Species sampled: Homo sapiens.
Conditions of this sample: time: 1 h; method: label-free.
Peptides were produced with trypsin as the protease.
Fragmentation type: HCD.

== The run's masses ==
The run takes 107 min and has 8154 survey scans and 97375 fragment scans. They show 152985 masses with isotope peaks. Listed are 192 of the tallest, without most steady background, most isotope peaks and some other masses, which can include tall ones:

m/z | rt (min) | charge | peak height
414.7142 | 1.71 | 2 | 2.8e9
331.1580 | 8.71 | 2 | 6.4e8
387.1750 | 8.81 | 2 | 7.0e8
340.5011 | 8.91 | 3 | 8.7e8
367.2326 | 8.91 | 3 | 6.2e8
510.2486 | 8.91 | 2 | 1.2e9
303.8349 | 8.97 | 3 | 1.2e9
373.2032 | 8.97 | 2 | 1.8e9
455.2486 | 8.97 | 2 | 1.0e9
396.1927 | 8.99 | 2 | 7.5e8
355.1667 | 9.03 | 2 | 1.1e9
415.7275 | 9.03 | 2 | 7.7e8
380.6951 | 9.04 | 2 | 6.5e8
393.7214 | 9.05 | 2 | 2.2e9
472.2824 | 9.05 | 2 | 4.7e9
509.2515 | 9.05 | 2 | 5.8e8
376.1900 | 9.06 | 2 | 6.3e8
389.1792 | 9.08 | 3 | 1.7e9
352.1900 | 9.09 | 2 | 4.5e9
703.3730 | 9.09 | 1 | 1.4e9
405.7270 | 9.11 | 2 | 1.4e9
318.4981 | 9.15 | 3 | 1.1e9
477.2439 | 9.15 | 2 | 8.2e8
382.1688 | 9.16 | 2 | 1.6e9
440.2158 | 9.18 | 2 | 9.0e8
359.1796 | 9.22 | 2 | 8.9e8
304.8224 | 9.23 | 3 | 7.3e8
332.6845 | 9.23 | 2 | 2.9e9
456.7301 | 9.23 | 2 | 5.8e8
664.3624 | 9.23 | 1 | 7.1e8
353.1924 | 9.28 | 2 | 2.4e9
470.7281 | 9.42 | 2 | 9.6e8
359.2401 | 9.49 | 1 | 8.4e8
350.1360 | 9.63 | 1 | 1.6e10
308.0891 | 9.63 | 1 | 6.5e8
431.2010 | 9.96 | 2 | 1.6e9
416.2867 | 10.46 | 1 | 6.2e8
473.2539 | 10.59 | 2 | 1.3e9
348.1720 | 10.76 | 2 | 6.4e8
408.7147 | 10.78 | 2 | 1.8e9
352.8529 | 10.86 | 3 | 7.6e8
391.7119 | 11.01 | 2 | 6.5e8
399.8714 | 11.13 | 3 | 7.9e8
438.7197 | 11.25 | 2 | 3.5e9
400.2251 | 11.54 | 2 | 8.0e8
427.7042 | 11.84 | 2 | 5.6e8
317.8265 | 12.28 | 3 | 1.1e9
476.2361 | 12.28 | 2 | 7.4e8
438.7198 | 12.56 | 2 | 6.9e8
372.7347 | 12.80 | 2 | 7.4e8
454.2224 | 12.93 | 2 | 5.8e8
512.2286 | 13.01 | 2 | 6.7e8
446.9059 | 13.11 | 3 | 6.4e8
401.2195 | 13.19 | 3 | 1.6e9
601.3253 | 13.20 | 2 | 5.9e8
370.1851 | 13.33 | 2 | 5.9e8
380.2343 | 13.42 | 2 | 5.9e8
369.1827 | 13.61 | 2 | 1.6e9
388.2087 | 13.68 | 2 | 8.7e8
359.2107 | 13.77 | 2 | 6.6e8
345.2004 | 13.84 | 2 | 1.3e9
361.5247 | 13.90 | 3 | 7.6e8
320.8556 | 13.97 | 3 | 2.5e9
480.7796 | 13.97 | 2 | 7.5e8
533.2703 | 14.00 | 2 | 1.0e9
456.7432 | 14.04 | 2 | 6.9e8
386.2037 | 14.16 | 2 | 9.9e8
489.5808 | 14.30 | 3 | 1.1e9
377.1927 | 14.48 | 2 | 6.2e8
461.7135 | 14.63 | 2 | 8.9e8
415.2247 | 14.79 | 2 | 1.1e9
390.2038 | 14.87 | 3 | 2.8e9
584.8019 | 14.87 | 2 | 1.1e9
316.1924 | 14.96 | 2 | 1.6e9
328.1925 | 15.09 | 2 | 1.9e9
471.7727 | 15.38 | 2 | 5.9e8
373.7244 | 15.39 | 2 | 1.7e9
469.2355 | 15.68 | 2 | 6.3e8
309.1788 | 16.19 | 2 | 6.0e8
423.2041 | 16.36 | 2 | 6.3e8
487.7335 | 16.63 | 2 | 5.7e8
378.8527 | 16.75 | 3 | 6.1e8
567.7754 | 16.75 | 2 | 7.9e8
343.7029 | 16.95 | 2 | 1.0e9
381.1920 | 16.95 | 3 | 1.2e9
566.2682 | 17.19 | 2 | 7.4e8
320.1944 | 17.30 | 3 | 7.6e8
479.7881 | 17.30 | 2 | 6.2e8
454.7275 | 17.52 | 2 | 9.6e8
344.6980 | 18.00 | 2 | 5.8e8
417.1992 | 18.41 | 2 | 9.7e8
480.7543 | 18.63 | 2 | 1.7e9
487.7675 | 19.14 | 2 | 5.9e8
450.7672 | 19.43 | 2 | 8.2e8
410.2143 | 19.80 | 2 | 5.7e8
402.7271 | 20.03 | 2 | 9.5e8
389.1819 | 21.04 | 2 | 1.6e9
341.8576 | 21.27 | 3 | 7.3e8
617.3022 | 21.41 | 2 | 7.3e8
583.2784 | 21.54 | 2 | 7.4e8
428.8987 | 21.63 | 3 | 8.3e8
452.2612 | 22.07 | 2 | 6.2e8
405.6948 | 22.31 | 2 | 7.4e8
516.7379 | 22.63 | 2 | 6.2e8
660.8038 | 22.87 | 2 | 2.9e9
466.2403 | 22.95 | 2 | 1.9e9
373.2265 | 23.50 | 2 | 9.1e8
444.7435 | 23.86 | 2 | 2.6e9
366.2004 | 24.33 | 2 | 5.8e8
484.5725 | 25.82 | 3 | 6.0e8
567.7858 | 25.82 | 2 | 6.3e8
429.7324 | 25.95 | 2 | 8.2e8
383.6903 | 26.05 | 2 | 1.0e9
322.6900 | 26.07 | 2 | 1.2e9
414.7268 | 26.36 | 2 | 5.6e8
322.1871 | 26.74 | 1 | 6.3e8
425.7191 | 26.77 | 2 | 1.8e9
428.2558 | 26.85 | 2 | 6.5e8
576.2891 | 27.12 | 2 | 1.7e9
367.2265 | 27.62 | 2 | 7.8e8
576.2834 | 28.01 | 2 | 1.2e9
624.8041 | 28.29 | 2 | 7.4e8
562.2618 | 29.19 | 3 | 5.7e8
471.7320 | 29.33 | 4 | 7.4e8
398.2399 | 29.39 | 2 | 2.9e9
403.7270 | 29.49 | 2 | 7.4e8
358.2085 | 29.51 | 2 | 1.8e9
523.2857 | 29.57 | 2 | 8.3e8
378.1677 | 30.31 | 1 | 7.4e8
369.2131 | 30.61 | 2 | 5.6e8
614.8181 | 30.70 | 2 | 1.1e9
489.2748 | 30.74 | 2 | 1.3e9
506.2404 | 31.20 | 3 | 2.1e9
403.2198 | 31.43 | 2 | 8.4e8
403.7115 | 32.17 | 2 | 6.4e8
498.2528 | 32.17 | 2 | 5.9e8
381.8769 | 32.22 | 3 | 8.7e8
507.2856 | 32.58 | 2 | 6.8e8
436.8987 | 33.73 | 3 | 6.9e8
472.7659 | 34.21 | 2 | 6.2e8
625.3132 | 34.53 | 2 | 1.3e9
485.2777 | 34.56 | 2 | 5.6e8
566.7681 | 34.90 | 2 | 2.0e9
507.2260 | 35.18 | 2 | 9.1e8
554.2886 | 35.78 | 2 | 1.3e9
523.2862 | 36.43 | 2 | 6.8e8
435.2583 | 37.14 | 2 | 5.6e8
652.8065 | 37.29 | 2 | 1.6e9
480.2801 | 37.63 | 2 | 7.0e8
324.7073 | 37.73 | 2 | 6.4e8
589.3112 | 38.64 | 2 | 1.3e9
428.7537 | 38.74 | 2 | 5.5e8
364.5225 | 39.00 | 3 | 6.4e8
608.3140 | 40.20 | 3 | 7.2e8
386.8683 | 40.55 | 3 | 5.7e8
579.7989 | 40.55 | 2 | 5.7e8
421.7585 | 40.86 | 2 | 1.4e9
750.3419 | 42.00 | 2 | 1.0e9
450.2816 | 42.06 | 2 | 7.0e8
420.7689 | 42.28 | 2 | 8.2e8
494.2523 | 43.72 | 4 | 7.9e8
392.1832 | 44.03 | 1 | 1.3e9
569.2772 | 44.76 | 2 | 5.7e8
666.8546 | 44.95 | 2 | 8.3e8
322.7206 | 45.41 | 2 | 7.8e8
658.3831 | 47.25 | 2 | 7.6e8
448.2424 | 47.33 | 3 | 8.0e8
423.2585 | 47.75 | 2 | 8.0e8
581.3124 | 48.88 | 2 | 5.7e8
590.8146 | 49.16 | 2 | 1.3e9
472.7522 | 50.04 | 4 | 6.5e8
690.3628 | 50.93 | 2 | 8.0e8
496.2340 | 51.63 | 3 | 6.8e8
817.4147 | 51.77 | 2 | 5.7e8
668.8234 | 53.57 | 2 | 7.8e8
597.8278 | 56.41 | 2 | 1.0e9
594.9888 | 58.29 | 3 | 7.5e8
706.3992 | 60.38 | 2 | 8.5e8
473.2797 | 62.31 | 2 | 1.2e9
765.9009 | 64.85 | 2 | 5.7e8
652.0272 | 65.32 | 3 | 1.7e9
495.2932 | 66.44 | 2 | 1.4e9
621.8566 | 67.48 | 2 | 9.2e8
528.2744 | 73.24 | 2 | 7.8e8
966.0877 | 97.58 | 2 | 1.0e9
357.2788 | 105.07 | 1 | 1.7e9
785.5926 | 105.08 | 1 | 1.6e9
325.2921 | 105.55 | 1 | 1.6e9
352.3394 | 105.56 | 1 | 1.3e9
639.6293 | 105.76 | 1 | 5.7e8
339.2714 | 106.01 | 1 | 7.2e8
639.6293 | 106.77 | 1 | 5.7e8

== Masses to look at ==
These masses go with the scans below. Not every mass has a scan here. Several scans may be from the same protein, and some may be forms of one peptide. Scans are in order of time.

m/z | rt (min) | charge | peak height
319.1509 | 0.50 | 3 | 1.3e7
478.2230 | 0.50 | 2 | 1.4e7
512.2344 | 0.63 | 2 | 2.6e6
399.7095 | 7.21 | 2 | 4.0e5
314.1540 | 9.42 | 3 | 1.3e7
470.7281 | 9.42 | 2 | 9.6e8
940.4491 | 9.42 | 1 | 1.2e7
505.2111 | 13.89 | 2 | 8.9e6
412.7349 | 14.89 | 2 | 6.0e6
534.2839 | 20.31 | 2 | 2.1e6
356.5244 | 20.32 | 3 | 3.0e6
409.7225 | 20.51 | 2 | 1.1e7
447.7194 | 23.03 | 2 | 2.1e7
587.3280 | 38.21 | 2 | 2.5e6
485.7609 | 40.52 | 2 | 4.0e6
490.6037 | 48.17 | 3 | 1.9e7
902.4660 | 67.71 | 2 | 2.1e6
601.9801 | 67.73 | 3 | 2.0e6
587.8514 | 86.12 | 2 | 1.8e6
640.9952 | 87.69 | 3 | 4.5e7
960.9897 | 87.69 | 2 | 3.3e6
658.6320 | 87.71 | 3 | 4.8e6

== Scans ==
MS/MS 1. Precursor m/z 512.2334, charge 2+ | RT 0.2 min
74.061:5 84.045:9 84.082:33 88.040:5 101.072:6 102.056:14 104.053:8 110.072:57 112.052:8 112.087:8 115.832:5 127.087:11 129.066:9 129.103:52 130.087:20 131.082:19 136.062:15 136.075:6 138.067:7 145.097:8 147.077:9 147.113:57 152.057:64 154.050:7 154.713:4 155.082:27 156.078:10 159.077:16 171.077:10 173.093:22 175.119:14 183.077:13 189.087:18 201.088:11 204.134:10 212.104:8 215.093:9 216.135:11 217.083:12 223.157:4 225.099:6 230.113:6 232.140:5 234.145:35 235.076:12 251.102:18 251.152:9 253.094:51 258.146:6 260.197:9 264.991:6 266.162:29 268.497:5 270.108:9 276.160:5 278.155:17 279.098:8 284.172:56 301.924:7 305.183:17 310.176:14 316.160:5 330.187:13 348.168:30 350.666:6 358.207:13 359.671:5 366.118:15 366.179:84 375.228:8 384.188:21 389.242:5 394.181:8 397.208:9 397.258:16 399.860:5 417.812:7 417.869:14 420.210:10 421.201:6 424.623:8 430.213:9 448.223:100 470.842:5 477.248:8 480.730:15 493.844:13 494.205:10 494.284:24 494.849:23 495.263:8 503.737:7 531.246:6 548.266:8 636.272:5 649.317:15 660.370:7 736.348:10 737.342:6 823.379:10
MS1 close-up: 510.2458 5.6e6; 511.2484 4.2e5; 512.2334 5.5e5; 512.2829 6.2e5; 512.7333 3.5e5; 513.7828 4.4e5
Peak annotations: Imm-T at 74.061, Imm-E-H2O at 84.045, Imm-K-NH3 at 84.082, Imm-D at 88.040, Imm-Q at 101.072, a1 at 102.056, y1-H2O at 129.103, y1-NH3 at 130.087, y1 at 147.113, a2 at 173.093, b2-H2O at 183.077, b2 at 201.088, y2 at 204.134, b3-H2O at 270.108, y3 at 305.183, y6-H2O²⁺ at 316.160, y7-H2O²⁺ at 359.671, y4 at 420.210, y5-NH3 at 531.246, y5 at 548.266, y6 at 649.317, y7 at 736.348, y8 at 823.379
Candidate: EASSTQDTGK
Probability correct: 0.99
From: Tyrosine-protein kinase CSK (CSK, P41240)

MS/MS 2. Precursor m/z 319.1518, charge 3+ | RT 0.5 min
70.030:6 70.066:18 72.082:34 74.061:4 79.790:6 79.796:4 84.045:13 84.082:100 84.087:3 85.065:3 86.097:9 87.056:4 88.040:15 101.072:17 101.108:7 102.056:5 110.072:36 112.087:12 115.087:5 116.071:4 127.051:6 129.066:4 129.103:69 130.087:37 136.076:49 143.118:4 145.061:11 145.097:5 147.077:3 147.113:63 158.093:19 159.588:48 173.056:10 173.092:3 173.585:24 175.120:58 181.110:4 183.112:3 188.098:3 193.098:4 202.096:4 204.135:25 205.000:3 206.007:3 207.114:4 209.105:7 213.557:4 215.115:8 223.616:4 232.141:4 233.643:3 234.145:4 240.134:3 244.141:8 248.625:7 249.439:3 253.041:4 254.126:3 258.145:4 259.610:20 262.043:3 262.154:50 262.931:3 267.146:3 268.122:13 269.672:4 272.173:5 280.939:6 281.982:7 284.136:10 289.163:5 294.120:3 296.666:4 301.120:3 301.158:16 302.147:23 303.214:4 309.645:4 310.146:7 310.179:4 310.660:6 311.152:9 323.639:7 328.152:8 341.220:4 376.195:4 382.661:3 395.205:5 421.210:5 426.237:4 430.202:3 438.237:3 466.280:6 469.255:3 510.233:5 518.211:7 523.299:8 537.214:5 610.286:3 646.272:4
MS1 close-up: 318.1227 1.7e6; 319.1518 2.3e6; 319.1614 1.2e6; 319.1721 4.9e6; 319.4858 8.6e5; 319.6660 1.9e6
Peak annotations: y1²⁺ at 74.061, Imm-Q-NH3 at 84.045, Imm-K-NH3 at 84.082, Imm-D at 88.040, Imm-Q at 101.072, Imm-K at 101.108, Imm-H at 110.072, y1-H2O at 129.103, y1-NH3 at 130.087, Imm-Y at 136.076, y2-NH3²⁺ at 147.077, y1 at 147.113, b3²⁺ at 173.585, a2 at 181.110, b4²⁺ at 202.096, b2 at 209.105, b5²⁺ at 259.610, y2 at 310.179, b6²⁺ at 323.639, b3-H2O at 328.152, y3-NH3 at 421.210, y3 at 438.237, b5 at 518.211, y5 at 610.286, b6 at 646.272
Candidate: HAHGDQYK
Probability correct: 0.99
From: Isocitrate dehydrogenase [NADP], mitochondrial (IDH2, P48735)

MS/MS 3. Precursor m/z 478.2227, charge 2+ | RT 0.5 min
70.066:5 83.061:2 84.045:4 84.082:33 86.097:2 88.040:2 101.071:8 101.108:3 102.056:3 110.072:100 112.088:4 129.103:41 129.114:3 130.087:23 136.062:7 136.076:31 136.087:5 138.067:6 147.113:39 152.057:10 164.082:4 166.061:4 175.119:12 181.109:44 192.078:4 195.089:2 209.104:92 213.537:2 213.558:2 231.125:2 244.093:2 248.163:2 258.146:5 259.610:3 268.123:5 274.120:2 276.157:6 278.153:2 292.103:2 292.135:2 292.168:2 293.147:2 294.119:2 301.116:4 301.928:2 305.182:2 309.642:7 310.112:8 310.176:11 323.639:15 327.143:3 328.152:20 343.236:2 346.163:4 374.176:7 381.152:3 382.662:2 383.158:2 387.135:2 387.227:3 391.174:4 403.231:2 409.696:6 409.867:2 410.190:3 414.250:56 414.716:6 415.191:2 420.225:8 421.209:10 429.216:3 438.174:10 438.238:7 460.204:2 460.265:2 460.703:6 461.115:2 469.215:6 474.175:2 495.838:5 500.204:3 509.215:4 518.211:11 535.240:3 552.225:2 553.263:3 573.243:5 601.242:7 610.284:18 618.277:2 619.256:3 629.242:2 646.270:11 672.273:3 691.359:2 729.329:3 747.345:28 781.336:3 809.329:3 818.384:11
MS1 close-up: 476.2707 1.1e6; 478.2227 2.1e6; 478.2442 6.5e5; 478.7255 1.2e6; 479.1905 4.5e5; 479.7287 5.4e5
The same neutral mass as scan 2, in a different charge state and at about the same time. Shared peaks include scan 2's b5, b5²⁺, b6, b6²⁺, y1, y2, y3 and y5.
Peak annotations: Imm-Q-NH3 at 84.045, Imm-K-NH3 at 84.082, Imm-D at 88.040, Imm-Q at 101.071, Imm-K at 101.108, Imm-H at 110.072, y1-H2O at 129.103, y1-NH3 at 130.087, Imm-Y at 136.076, y1 at 147.113, a2 at 181.109, int. HG at 195.089, b2 at 209.104, int. DQ at 244.093, b5²⁺ at 259.610, y2-H2O at 292.168, y2-NH3 at 293.147, int. GDQ at 301.116, y2 at 310.176, b6²⁺ at 323.639, b3-H2O at 328.152, b3 at 346.163, y6²⁺ at 374.176, int. AHGD at 381.152, y7²⁺ at 409.696, y3-H2O at 420.225, y3-NH3 at 421.209, int. HGDQ at 438.174, y3 at 438.238, parent-H2O²⁺ at 469.215, b5-H2O at 500.204, b5 at 518.211, y4 at 553.263, y5 at 610.284, a6 at 618.277, b6-NH3 at 629.242, b6 at 646.270, y6-H2O at 729.329, y6 at 747.345, a7 at 781.336, b7 at 809.329, y7 at 818.384
Candidate: HAHGDQYK
Probability correct: 0.99
From: Isocitrate dehydrogenase [NADP], mitochondrial (IDH2, P48735)

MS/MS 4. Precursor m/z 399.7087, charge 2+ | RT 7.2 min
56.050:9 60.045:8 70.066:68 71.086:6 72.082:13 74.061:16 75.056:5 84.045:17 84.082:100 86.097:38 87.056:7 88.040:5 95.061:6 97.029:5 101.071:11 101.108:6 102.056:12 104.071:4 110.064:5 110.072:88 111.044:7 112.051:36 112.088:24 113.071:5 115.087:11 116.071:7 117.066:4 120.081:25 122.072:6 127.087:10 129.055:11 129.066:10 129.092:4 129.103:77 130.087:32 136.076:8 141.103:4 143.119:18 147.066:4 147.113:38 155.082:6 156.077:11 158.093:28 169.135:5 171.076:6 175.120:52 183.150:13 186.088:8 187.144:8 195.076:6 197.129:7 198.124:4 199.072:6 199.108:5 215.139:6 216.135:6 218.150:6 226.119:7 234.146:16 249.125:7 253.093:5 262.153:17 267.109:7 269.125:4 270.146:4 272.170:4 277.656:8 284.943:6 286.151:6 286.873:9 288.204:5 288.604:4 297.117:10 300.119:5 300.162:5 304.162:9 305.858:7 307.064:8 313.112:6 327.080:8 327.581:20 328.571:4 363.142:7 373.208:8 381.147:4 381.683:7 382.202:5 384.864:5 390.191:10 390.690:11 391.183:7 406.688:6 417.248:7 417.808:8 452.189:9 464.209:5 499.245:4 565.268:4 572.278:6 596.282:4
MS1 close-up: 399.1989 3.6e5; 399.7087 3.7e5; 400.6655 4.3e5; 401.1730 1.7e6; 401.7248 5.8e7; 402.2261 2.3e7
Peak annotations: Imm-S at 60.045, Imm-E-H2O at 84.045, Imm-K-NH3 at 84.082, Imm-L/I at 86.097, Imm-N at 87.056, Imm-K at 101.108, Imm-E at 102.056, Imm-H at 110.072, y1-H2O at 129.103, y1-NH3 at 130.087, y1 at 147.113, y2-H2O at 216.135, y2 at 234.146, b2 at 267.109, b3-H2O at 363.142, b3 at 381.147, b4 at 452.189, b5 at 565.268
Candidate: HENALSK
Probability correct: 0.95
From: Coiled-coil domain-containing protein 138 (CCDC138, Q96M89)

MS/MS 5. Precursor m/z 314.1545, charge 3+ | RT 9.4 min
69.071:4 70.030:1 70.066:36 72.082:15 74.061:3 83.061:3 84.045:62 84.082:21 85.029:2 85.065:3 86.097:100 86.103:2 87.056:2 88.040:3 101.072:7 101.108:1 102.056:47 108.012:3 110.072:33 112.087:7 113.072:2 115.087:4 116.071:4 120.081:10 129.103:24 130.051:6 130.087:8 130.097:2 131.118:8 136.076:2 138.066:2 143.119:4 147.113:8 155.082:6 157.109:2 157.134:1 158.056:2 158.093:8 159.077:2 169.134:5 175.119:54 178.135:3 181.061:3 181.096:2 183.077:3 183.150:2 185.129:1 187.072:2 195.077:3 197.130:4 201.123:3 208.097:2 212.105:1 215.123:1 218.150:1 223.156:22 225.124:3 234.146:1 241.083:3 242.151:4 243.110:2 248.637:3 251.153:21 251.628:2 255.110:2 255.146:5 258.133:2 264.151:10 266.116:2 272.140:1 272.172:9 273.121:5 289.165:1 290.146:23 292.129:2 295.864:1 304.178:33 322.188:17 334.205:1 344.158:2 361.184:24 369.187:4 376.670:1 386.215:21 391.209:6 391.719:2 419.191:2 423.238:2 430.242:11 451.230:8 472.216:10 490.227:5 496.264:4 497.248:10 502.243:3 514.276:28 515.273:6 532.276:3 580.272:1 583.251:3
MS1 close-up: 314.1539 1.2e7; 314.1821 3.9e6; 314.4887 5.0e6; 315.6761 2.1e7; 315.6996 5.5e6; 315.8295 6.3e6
Peak annotations: Imm-E-H2O at 84.045, Imm-L/I at 86.097, Imm-D at 88.040, Imm-E at 102.056, Imm-H at 110.072, Imm-R-NH3 at 112.087, y1-H2O at 157.109, int. IA-CO at 157.134, y1-NH3 at 158.093, int. AD-CO at 159.077, y1 at 175.119, y3²⁺ at 181.096, int. IA at 185.129, int. AD at 187.072, a2 at 223.156, b2 at 251.153, y2-H2O at 272.140, y2-NH3 at 273.121, y2 at 290.146, b3-H2O at 304.178, b3 at 322.188, y3-NH3 at 344.158, y3 at 361.184, a4 at 423.238, b4 at 451.230, y4-H2O at 472.216, y4 at 490.227, b5 at 580.272
Candidate: HIAEEADR
Probability correct: 0.99
From: Tropomyosin alpha-4 chain (TPM4, P67936) (or a close relative)

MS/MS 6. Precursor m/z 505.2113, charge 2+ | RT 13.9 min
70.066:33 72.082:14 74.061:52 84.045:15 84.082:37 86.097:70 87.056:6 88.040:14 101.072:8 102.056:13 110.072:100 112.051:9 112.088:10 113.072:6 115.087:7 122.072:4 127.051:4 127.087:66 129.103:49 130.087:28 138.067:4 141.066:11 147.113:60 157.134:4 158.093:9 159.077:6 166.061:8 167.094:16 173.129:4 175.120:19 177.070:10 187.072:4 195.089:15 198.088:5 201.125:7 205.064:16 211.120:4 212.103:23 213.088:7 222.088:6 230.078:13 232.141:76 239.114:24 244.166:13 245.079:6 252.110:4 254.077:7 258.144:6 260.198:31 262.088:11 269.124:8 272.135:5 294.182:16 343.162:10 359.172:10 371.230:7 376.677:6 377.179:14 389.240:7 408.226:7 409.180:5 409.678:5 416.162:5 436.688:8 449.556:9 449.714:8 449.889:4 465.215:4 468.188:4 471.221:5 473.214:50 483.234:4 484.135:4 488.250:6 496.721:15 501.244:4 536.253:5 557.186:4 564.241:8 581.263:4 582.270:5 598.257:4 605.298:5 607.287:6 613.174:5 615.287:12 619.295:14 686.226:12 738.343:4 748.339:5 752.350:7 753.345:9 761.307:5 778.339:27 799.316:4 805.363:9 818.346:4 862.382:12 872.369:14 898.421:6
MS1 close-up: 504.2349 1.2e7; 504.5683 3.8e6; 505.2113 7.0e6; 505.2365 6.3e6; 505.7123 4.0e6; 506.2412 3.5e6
Peak annotations: Imm-E-H2O at 84.045, Imm-K-NH3 at 84.082, Imm-L/I at 86.097, Imm-D at 88.040, Imm-E at 102.056, y1-H2O at 129.103, y1-NH3 at 130.087, b2-CH4SO at 141.066, y1 at 147.113, a2 at 177.070, b3-CH4SO at 198.088, b2 at 205.064, y2 at 260.198, b3 at 262.088, y3-H2O at 371.230, y3 at 389.240, parent-CH4SO²⁺ at 473.214, b6-CH4SO at 557.186, y5 at 619.295, b7-CH4SO at 686.226, y6 at 748.339, b8-CH4SO at 799.316, y7 at 805.363, y8 at 862.382
Candidate: M[+15.9949]GGEDDELK
Probability correct: 0.99
From: Nuclear inhibitor of protein phosphatase 1 (PPP1R8, Q12972)

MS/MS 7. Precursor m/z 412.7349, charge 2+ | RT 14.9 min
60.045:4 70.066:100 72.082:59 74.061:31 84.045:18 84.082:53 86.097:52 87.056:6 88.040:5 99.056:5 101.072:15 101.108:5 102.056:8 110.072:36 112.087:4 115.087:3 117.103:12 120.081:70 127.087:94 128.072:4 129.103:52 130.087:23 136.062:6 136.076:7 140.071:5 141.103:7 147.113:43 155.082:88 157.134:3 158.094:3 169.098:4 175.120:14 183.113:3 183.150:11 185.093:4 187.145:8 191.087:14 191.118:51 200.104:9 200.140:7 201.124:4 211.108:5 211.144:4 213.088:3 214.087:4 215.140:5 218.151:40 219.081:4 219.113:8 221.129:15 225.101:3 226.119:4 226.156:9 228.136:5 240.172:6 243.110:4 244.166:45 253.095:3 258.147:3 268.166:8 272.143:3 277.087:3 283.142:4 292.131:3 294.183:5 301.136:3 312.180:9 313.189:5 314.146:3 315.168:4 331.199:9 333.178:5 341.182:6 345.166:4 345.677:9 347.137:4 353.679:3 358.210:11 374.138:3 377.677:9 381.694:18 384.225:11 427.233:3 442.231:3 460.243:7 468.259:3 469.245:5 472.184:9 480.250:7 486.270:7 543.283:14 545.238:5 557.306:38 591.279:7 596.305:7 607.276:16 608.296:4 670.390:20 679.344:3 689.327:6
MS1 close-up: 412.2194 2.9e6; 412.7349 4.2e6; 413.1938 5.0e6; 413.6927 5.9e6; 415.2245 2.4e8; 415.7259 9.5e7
Peak annotations: Imm-P at 70.066, Imm-Q-NH3 at 84.045, Imm-K-NH3 at 84.082, Imm-L/I at 86.097, Imm-N at 87.056, Imm-Q at 101.072, Imm-K at 101.108, a2 at 127.087, y1-H2O at 129.103, y1-NH3 at 130.087, y1 at 147.113, b2 at 155.082, y2-H2O at 226.156, a3 at 240.172, y2 at 244.166, b3 at 268.166, int. LAQ at 313.189, int. AQN at 314.146, y3-NH3 at 341.182, y3 at 358.210, y7²⁺ at 384.225, int. LAQN at 427.233, y4-H2O at 468.259, y4-NH3 at 469.245, y4 at 486.270, y5 at 557.306, y6 at 670.390
Candidate: GPLAQNPK
Probability correct: 0.99
From: Adhesion G protein-coupled receptor A2 (ADGRA2, Q96PE1)
Likely co-fragmented peptide: M[+15.9949]AQFDAK (2+, m/z 413.69): y2 at 218.151, b2 at 219.081, y3 at 333.178, b3 at 347.137, y4 at 480.250, y6 at 679.344

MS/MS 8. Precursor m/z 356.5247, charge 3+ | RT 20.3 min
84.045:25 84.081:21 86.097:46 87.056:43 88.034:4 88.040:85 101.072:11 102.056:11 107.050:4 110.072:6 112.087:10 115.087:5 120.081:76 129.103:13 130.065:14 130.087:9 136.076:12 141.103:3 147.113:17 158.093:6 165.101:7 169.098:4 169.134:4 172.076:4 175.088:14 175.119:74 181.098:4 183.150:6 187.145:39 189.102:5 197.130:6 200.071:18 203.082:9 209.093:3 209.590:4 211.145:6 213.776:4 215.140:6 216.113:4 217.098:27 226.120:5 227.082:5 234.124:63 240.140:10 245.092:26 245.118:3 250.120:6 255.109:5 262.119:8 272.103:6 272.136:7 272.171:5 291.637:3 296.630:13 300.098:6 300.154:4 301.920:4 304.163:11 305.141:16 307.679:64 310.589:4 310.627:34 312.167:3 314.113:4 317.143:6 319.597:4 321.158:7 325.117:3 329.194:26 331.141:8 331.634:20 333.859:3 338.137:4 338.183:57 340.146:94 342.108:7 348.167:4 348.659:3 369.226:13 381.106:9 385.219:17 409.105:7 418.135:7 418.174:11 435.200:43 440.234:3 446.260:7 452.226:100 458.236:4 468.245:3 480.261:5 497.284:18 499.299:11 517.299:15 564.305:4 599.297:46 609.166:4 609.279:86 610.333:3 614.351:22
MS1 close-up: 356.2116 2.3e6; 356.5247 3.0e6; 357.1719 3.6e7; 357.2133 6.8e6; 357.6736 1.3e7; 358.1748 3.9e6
Peak annotations: Imm-E-H2O at 84.045, Imm-L/I at 86.097, a1 at 88.040, Imm-Q at 101.072, Imm-E at 102.056, Imm-R-NH3 at 112.087, y1-NH3 at 158.093, y3²⁺ at 165.101, y1 at 175.119, b2-NH3 at 255.109, b2 at 272.136, y3-NH3 at 312.167, y3 at 329.194, b3 at 385.219, y4 at 458.236, b5 at 610.333
Candidate: DRLPQEPGR
Probability correct: 0.95
From: Golgi membrane protein 1 (GOLM1, Q8NBJ4)

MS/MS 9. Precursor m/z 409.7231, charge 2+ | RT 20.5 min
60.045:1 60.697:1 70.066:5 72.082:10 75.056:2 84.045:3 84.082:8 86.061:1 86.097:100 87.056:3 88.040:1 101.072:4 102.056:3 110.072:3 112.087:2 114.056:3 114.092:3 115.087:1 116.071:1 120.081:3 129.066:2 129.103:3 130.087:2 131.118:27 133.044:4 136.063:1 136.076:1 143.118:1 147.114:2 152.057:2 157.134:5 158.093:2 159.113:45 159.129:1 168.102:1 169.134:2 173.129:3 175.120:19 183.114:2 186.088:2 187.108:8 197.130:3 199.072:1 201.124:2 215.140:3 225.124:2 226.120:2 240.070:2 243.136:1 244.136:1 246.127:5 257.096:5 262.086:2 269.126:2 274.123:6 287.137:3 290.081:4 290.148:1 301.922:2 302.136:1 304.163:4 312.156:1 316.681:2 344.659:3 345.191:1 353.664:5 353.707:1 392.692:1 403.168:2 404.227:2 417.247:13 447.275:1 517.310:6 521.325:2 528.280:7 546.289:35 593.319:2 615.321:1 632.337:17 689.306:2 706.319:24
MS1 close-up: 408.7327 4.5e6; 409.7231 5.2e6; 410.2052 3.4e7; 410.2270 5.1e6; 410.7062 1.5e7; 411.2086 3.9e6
Peak annotations: a1 at 60.045, Imm-V at 72.082, Imm-Q-NH3 at 84.045, Imm-L/I at 86.097, Imm-D at 88.040, Imm-Q at 101.072, Imm-R-NH3 at 112.087, y1-NH3 at 158.093, a2 at 159.113, y1 at 175.120, b2 at 187.108, b3 at 302.136, y3 at 404.227, y4 at 517.310, y5 at 632.337
Candidate: SVDLQTR
Probability correct: 0.90
From: Golgi membrane protein 1 (GOLM1, Q8NBJ4)

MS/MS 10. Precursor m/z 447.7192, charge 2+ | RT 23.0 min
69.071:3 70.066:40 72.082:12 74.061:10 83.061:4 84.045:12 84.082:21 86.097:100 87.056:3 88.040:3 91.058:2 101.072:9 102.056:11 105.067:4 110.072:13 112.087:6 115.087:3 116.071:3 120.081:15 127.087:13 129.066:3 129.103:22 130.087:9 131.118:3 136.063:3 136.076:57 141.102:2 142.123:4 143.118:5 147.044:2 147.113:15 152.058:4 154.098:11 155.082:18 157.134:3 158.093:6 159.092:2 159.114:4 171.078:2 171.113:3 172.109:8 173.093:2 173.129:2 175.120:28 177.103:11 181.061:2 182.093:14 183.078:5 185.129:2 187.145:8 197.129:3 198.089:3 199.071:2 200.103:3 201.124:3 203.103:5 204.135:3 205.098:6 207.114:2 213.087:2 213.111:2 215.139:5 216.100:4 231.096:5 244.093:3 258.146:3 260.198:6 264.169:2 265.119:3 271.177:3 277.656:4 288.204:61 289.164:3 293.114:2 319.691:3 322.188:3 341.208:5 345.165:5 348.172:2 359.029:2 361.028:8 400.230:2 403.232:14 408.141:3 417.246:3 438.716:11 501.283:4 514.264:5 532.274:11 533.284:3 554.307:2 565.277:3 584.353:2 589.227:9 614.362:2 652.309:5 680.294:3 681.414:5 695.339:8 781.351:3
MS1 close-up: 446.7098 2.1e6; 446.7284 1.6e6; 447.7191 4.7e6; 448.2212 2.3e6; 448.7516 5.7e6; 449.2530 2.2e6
Peak annotations: Imm-E-H2O at 84.045, Imm-L/I at 86.097, Imm-D at 88.040, a1 at 101.072, Imm-E at 102.056, Imm-R-NH3 at 112.087, Imm-Y at 136.076, y1-NH3 at 158.093, a2 at 172.109, y1 at 175.120, b2-H2O at 182.093, b2-NH3 at 183.078, b2 at 200.103, int. YE-CO at 265.119, y2-NH3 at 271.177, y2 at 288.204, int. YE at 293.114, y5²⁺ at 348.172, y3 at 403.232, int. YED at 408.141, parent-H2O²⁺ at 438.716, y4-H2O at 514.264, y4 at 532.274, b5-H2O at 589.227, y5 at 695.339
Candidate: QAYEDLR
Probability correct: 0.90
Next best: QAYEDIR (0.05)
These differ only by I and L, which have the same mass.
From: Structural maintenance of chromosomes protein 4 (SMC4, Q9NTJ3) (or a close relative)

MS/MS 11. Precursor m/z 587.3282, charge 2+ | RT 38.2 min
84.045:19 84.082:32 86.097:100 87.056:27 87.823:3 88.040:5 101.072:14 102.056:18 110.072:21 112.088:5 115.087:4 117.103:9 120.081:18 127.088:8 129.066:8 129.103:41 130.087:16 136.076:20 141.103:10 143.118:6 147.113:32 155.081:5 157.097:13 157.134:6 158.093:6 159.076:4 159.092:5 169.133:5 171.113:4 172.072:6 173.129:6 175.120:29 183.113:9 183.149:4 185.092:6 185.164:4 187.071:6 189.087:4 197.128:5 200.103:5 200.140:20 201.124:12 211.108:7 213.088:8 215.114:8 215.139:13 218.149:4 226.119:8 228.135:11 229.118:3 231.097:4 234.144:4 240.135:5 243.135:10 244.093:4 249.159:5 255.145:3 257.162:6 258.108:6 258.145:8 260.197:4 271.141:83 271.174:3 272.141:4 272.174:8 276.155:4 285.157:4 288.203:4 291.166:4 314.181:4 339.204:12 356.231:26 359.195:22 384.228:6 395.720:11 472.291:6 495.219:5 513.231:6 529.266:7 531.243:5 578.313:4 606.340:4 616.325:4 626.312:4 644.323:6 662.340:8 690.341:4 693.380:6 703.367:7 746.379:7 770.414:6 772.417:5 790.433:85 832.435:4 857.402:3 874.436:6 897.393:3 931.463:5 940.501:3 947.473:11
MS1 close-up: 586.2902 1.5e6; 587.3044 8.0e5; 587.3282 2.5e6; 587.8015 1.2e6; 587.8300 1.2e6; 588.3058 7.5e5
Peak annotations: Imm-K-NH3 at 84.082, Imm-L/I at 86.097, Imm-N at 87.056, a2 at 129.103, y1-NH3 at 130.087, y1 at 147.113, b2 at 157.097, y2 at 260.197, b3 at 271.141, int. GNI at 285.157, a4 at 356.231, b4 at 384.228, y8²⁺ at 395.720, int. PSSTSA at 531.243, y7 at 693.380, y8-H2O at 772.417, y8 at 790.433
Candidate: VGNIPSSTSALK
Probability correct: 0.99
From: Breast cancer type 1 susceptibility protein (BRCA1, P38398)

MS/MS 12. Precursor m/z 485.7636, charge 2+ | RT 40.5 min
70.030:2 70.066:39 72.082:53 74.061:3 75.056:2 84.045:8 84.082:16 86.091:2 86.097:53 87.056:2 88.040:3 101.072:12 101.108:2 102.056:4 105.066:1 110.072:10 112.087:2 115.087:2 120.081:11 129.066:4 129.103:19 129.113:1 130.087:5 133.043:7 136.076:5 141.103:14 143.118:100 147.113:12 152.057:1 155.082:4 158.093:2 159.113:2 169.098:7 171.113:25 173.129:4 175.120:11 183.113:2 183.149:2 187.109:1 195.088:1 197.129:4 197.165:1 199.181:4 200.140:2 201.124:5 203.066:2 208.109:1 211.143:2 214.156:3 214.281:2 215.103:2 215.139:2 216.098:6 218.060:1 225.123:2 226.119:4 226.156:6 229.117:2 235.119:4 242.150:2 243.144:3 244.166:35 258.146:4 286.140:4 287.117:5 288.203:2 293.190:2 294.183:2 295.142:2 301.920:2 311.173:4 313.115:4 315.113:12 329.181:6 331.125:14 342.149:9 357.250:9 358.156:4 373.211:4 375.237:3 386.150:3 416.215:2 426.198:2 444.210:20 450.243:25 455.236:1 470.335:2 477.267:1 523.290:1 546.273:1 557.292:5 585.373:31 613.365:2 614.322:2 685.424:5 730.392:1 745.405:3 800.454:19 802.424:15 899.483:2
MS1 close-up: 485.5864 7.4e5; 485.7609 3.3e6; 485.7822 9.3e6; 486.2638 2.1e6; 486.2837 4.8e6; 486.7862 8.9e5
Peak annotations: Imm-P at 70.066, Imm-L/I at 86.097, Imm-R-NH3 at 112.087, Imm-R at 129.113, Imm-C(cam) at 133.043, a2 at 141.103, y1-NH3 at 158.093, b2 at 169.098, y1 at 175.120, b3-H2O at 208.109, b3 at 226.119, y2 at 288.203, y5²⁺ at 293.190, int. PGC[+57.0215] at 315.113, a4 at 358.156, y3 at 375.237, b4 at 386.150, y8²⁺ at 450.243, y5 at 585.373, y6 at 745.405, y7 at 802.424, y8 at 899.483
Candidate: APGC[+57.0215]PLSIR
Probability correct: 0.90
From: Adhesion G protein-coupled receptor A2 (ADGRA2, Q96PE1)

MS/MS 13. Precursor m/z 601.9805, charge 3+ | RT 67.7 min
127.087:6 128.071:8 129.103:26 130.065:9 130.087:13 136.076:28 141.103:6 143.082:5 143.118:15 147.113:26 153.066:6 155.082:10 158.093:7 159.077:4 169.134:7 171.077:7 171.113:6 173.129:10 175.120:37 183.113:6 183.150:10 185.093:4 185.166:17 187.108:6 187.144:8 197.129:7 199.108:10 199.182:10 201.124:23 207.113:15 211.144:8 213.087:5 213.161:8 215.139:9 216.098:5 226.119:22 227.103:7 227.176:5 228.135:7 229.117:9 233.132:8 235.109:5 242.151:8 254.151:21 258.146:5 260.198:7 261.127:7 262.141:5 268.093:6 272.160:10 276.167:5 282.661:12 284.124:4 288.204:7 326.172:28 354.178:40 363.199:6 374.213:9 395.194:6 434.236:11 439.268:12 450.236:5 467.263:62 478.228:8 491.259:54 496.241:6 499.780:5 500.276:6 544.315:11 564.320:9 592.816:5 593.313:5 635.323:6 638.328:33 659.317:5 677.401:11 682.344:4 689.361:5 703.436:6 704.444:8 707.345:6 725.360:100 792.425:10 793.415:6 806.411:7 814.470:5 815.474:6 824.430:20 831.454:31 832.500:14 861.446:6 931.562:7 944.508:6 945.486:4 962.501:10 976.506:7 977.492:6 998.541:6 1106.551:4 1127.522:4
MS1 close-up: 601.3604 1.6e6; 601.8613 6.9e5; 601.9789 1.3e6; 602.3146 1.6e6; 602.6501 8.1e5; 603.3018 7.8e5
Peak annotations: y1-NH3 at 158.093, y1 at 175.120, int. GAS at 216.098, b2 at 226.119, y2 at 276.167, int. PID at 326.172, b3 at 354.178, y3 at 363.199, y4 at 434.236, a4 at 439.268, b4-NH3 at 450.236, b4 at 467.263, y5 at 491.259, b5 at 564.320, y6 at 638.328, b6 at 677.401, y7-H2O at 707.345, y7 at 725.360, b7 at 792.425, y8-H2O at 806.411, y8 at 824.430, b8-H2O at 861.446, b9-H2O at 962.501
Candidate: PQQIPIDSTVSFGASTR
Probability correct: 0.99
From: Nuclear inhibitor of protein phosphatase 1 (PPP1R8, Q12972)

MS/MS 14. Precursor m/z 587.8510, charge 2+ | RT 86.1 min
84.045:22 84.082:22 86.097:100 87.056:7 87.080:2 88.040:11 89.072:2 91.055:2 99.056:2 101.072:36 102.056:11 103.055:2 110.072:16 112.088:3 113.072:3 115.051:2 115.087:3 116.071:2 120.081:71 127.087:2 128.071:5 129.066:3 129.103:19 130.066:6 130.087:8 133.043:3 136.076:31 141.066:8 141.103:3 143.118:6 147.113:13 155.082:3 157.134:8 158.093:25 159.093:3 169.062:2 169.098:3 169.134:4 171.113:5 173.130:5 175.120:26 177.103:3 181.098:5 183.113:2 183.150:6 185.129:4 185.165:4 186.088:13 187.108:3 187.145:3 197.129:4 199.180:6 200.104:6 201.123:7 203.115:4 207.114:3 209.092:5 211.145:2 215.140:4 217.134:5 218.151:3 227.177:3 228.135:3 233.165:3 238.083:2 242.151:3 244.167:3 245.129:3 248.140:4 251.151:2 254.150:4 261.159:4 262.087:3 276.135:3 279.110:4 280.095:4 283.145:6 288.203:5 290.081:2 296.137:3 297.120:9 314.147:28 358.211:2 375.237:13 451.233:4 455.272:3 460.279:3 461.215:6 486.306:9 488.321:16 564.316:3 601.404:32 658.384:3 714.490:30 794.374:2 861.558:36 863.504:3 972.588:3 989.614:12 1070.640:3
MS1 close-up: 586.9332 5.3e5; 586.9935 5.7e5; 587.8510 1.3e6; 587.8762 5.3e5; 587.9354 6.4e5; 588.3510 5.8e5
Peak annotations: Imm-Q-NH3 at 84.045, Imm-L/I at 86.097, a1 at 87.056, Imm-Q at 101.072, Imm-R-NH3 at 112.088, Imm-F at 120.081, a2 at 158.093, b2-NH3 at 169.062, int. IS-CO at 173.130, y1 at 175.120, int. IS-H2O at 183.113, b2 at 186.088, int. II-CO at 199.180, int. AQ at 200.104, int. IS at 201.123, int. II at 227.177, int. FI-CO at 233.165, int. QF-CO at 248.140, int. FI at 261.159, int. QF at 276.135, y2 at 288.203, b3-H2O at 296.137, b3-NH3 at 297.120, b3 at 314.147, y3-NH3 at 358.211, y3 at 375.237, b4 at 461.215, y8-H2O²⁺ at 486.306, y4 at 488.321, y5 at 601.404, y6 at 714.490, y7 at 861.558, y8-NH3 at 972.588, y8 at 989.614
Candidate: NAQFIIISLR
Probability correct: 0.99
From: Structural maintenance of chromosomes protein 4 (SMC4, Q9NTJ3)

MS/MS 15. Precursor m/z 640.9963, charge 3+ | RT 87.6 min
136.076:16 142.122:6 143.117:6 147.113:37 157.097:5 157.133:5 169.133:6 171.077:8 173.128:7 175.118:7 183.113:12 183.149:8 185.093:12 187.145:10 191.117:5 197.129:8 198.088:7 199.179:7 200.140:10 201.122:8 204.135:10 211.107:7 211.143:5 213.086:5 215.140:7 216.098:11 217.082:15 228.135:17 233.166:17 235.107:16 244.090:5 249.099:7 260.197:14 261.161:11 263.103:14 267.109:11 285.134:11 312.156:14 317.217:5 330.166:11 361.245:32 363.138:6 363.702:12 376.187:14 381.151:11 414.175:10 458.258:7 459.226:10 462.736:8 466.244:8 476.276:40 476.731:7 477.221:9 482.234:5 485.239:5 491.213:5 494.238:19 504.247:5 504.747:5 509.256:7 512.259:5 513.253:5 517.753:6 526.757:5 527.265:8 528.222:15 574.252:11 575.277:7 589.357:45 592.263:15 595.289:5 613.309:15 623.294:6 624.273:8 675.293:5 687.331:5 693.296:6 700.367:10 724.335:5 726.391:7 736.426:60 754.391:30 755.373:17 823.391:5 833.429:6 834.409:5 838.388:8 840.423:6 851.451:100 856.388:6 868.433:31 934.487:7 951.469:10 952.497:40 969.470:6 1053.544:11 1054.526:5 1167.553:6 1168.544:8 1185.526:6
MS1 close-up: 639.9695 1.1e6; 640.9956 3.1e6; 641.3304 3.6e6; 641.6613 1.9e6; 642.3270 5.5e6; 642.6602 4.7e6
Peak annotations: y1 at 147.113, int. TI-CO at 187.145, int. TI-H2O at 197.129, int. NT-H2O at 198.088, a2 at 200.140, b2-NH3 at 211.107, int. TI at 215.140, int. NT at 216.098, int. TD at 217.082, b2 at 228.135, int. FL-CO at 233.166, int. DF-CO at 235.107, int. EH-H2O at 249.099, y2 at 260.197, int. FL at 261.161, int. DF at 263.103, int. EH at 267.109, int. HF at 285.134, int. LDT-H2O at 312.156, int. LDT at 330.166, y3 at 361.245, int. DFL at 376.187, int. NEH at 381.151, int. EHF at 414.175, y4-H2O at 458.258, a4 at 466.244, y4 at 476.276, b8-NH3²⁺ at 476.731, b8²⁺ at 485.239, int. DFLD at 491.213, b4 at 494.238, int. HFLN at 512.259, b9-H2O²⁺ at 526.757, int. EHFL at 527.265, int. NEHF at 528.222, y5 at 589.357, b5-H2O at 623.294, b5-NH3 at 624.273, a6 at 726.391, y6 at 736.426, b6 at 754.391, y7 at 851.451, b7 at 868.433, y8-H2O at 934.487, b8-H2O at 951.469, y8 at 952.497, b8 at 969.470, y9 at 1053.544, b10-H2O at 1167.553
Candidate: LNEHFLNTTDFLDTIK
Probability correct: 0.99
From: Isocitrate dehydrogenase [NADP], mitochondrial (IDH2, P48735)

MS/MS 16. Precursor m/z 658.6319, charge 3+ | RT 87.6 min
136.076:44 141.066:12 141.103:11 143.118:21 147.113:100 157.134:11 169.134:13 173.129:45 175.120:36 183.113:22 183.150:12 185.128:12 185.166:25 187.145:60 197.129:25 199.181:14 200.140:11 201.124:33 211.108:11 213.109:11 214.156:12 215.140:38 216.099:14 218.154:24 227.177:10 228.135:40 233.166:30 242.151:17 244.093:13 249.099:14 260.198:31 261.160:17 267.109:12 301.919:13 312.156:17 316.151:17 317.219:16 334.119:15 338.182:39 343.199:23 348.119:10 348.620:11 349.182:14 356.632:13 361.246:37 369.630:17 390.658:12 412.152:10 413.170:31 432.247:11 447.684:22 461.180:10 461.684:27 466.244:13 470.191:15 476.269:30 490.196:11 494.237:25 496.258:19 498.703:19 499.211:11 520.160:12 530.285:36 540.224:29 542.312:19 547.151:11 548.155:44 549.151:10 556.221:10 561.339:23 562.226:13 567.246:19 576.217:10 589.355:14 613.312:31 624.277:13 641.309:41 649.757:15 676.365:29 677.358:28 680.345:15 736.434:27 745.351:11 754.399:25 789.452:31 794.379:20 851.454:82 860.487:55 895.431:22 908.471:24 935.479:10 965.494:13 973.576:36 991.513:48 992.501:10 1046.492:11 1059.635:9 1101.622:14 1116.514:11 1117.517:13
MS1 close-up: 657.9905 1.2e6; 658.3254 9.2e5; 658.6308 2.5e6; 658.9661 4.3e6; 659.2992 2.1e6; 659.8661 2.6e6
Peak annotations: none made
Candidate: unknown

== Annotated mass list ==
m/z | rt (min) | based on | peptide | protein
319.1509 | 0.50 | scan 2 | HAHGDQYK | IDH2
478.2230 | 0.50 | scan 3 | HAHGDQYK | IDH2
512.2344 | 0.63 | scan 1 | EASSTQDTGK | CSK
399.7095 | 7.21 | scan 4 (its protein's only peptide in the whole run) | HENALSK | CCDC138 (rests on one peptide)
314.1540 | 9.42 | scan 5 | HIAEEADR | TPM4 (or a close relative)
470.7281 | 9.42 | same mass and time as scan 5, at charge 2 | HIAEEADR | TPM4 (or a close relative)
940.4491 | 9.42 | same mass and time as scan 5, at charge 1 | HIAEEADR | TPM4 (or a close relative)
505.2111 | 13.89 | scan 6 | M[+15.9949]GGEDDELK | PPP1R8
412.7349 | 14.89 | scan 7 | GPLAQNPK | ADGRA2
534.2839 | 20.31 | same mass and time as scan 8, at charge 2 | DRLPQEPGR | GOLM1
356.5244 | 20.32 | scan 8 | DRLPQEPGR | GOLM1
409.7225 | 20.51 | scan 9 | SVDLQTR | GOLM1
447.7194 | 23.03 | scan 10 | QAYEDLR | SMC4 (or a close relative)
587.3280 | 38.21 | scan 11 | VGNIPSSTSALK | BRCA1
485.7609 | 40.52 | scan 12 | APGC[+57.0215]PLSIR | ADGRA2
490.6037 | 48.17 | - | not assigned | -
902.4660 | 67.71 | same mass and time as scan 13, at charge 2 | PQQIPIDSTVSFGASTR | PPP1R8
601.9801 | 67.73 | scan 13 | PQQIPIDSTVSFGASTR | PPP1R8
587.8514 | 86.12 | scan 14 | NAQFIIISLR | SMC4
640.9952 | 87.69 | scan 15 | LNEHFLNTTDFLDTIK | IDH2
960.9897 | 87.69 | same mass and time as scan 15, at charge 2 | LNEHFLNTTDFLDTIK | IDH2
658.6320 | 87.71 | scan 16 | not assigned | -

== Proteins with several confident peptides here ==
- Scans 2, 3 and 15: 2 peptides of Isocitrate dehydrogenase [NADP], mitochondrial (IDH2, P48735). These scans cover residues 173-180 and 427-442 of its 452 residues.
- Scans 6 and 13: 2 peptides of Nuclear inhibitor of protein phosphatase 1 (PPP1R8, Q12972). These scans cover residues 106-122 and 143-151 of its 351 residues.
- Scans 7 and 12: 2 peptides of Adhesion G protein-coupled receptor A2 (ADGRA2, Q96PE1). These scans cover residues 34-42 and 952-959 of its 1338 residues.
- Scans 8 and 9: 2 peptides of Golgi membrane protein 1 (GOLM1, Q8NBJ4). These scans cover residues 39-45 and 268-276 of its 401 residues.
- Scans 10 and 14: 2 peptides of Structural maintenance of chromosomes protein 4 (SMC4, Q9NTJ3). These scans cover residues 1122-1128 and 1243-1252 of its 1288 residues. 1 of the peptides could also come from a close relative.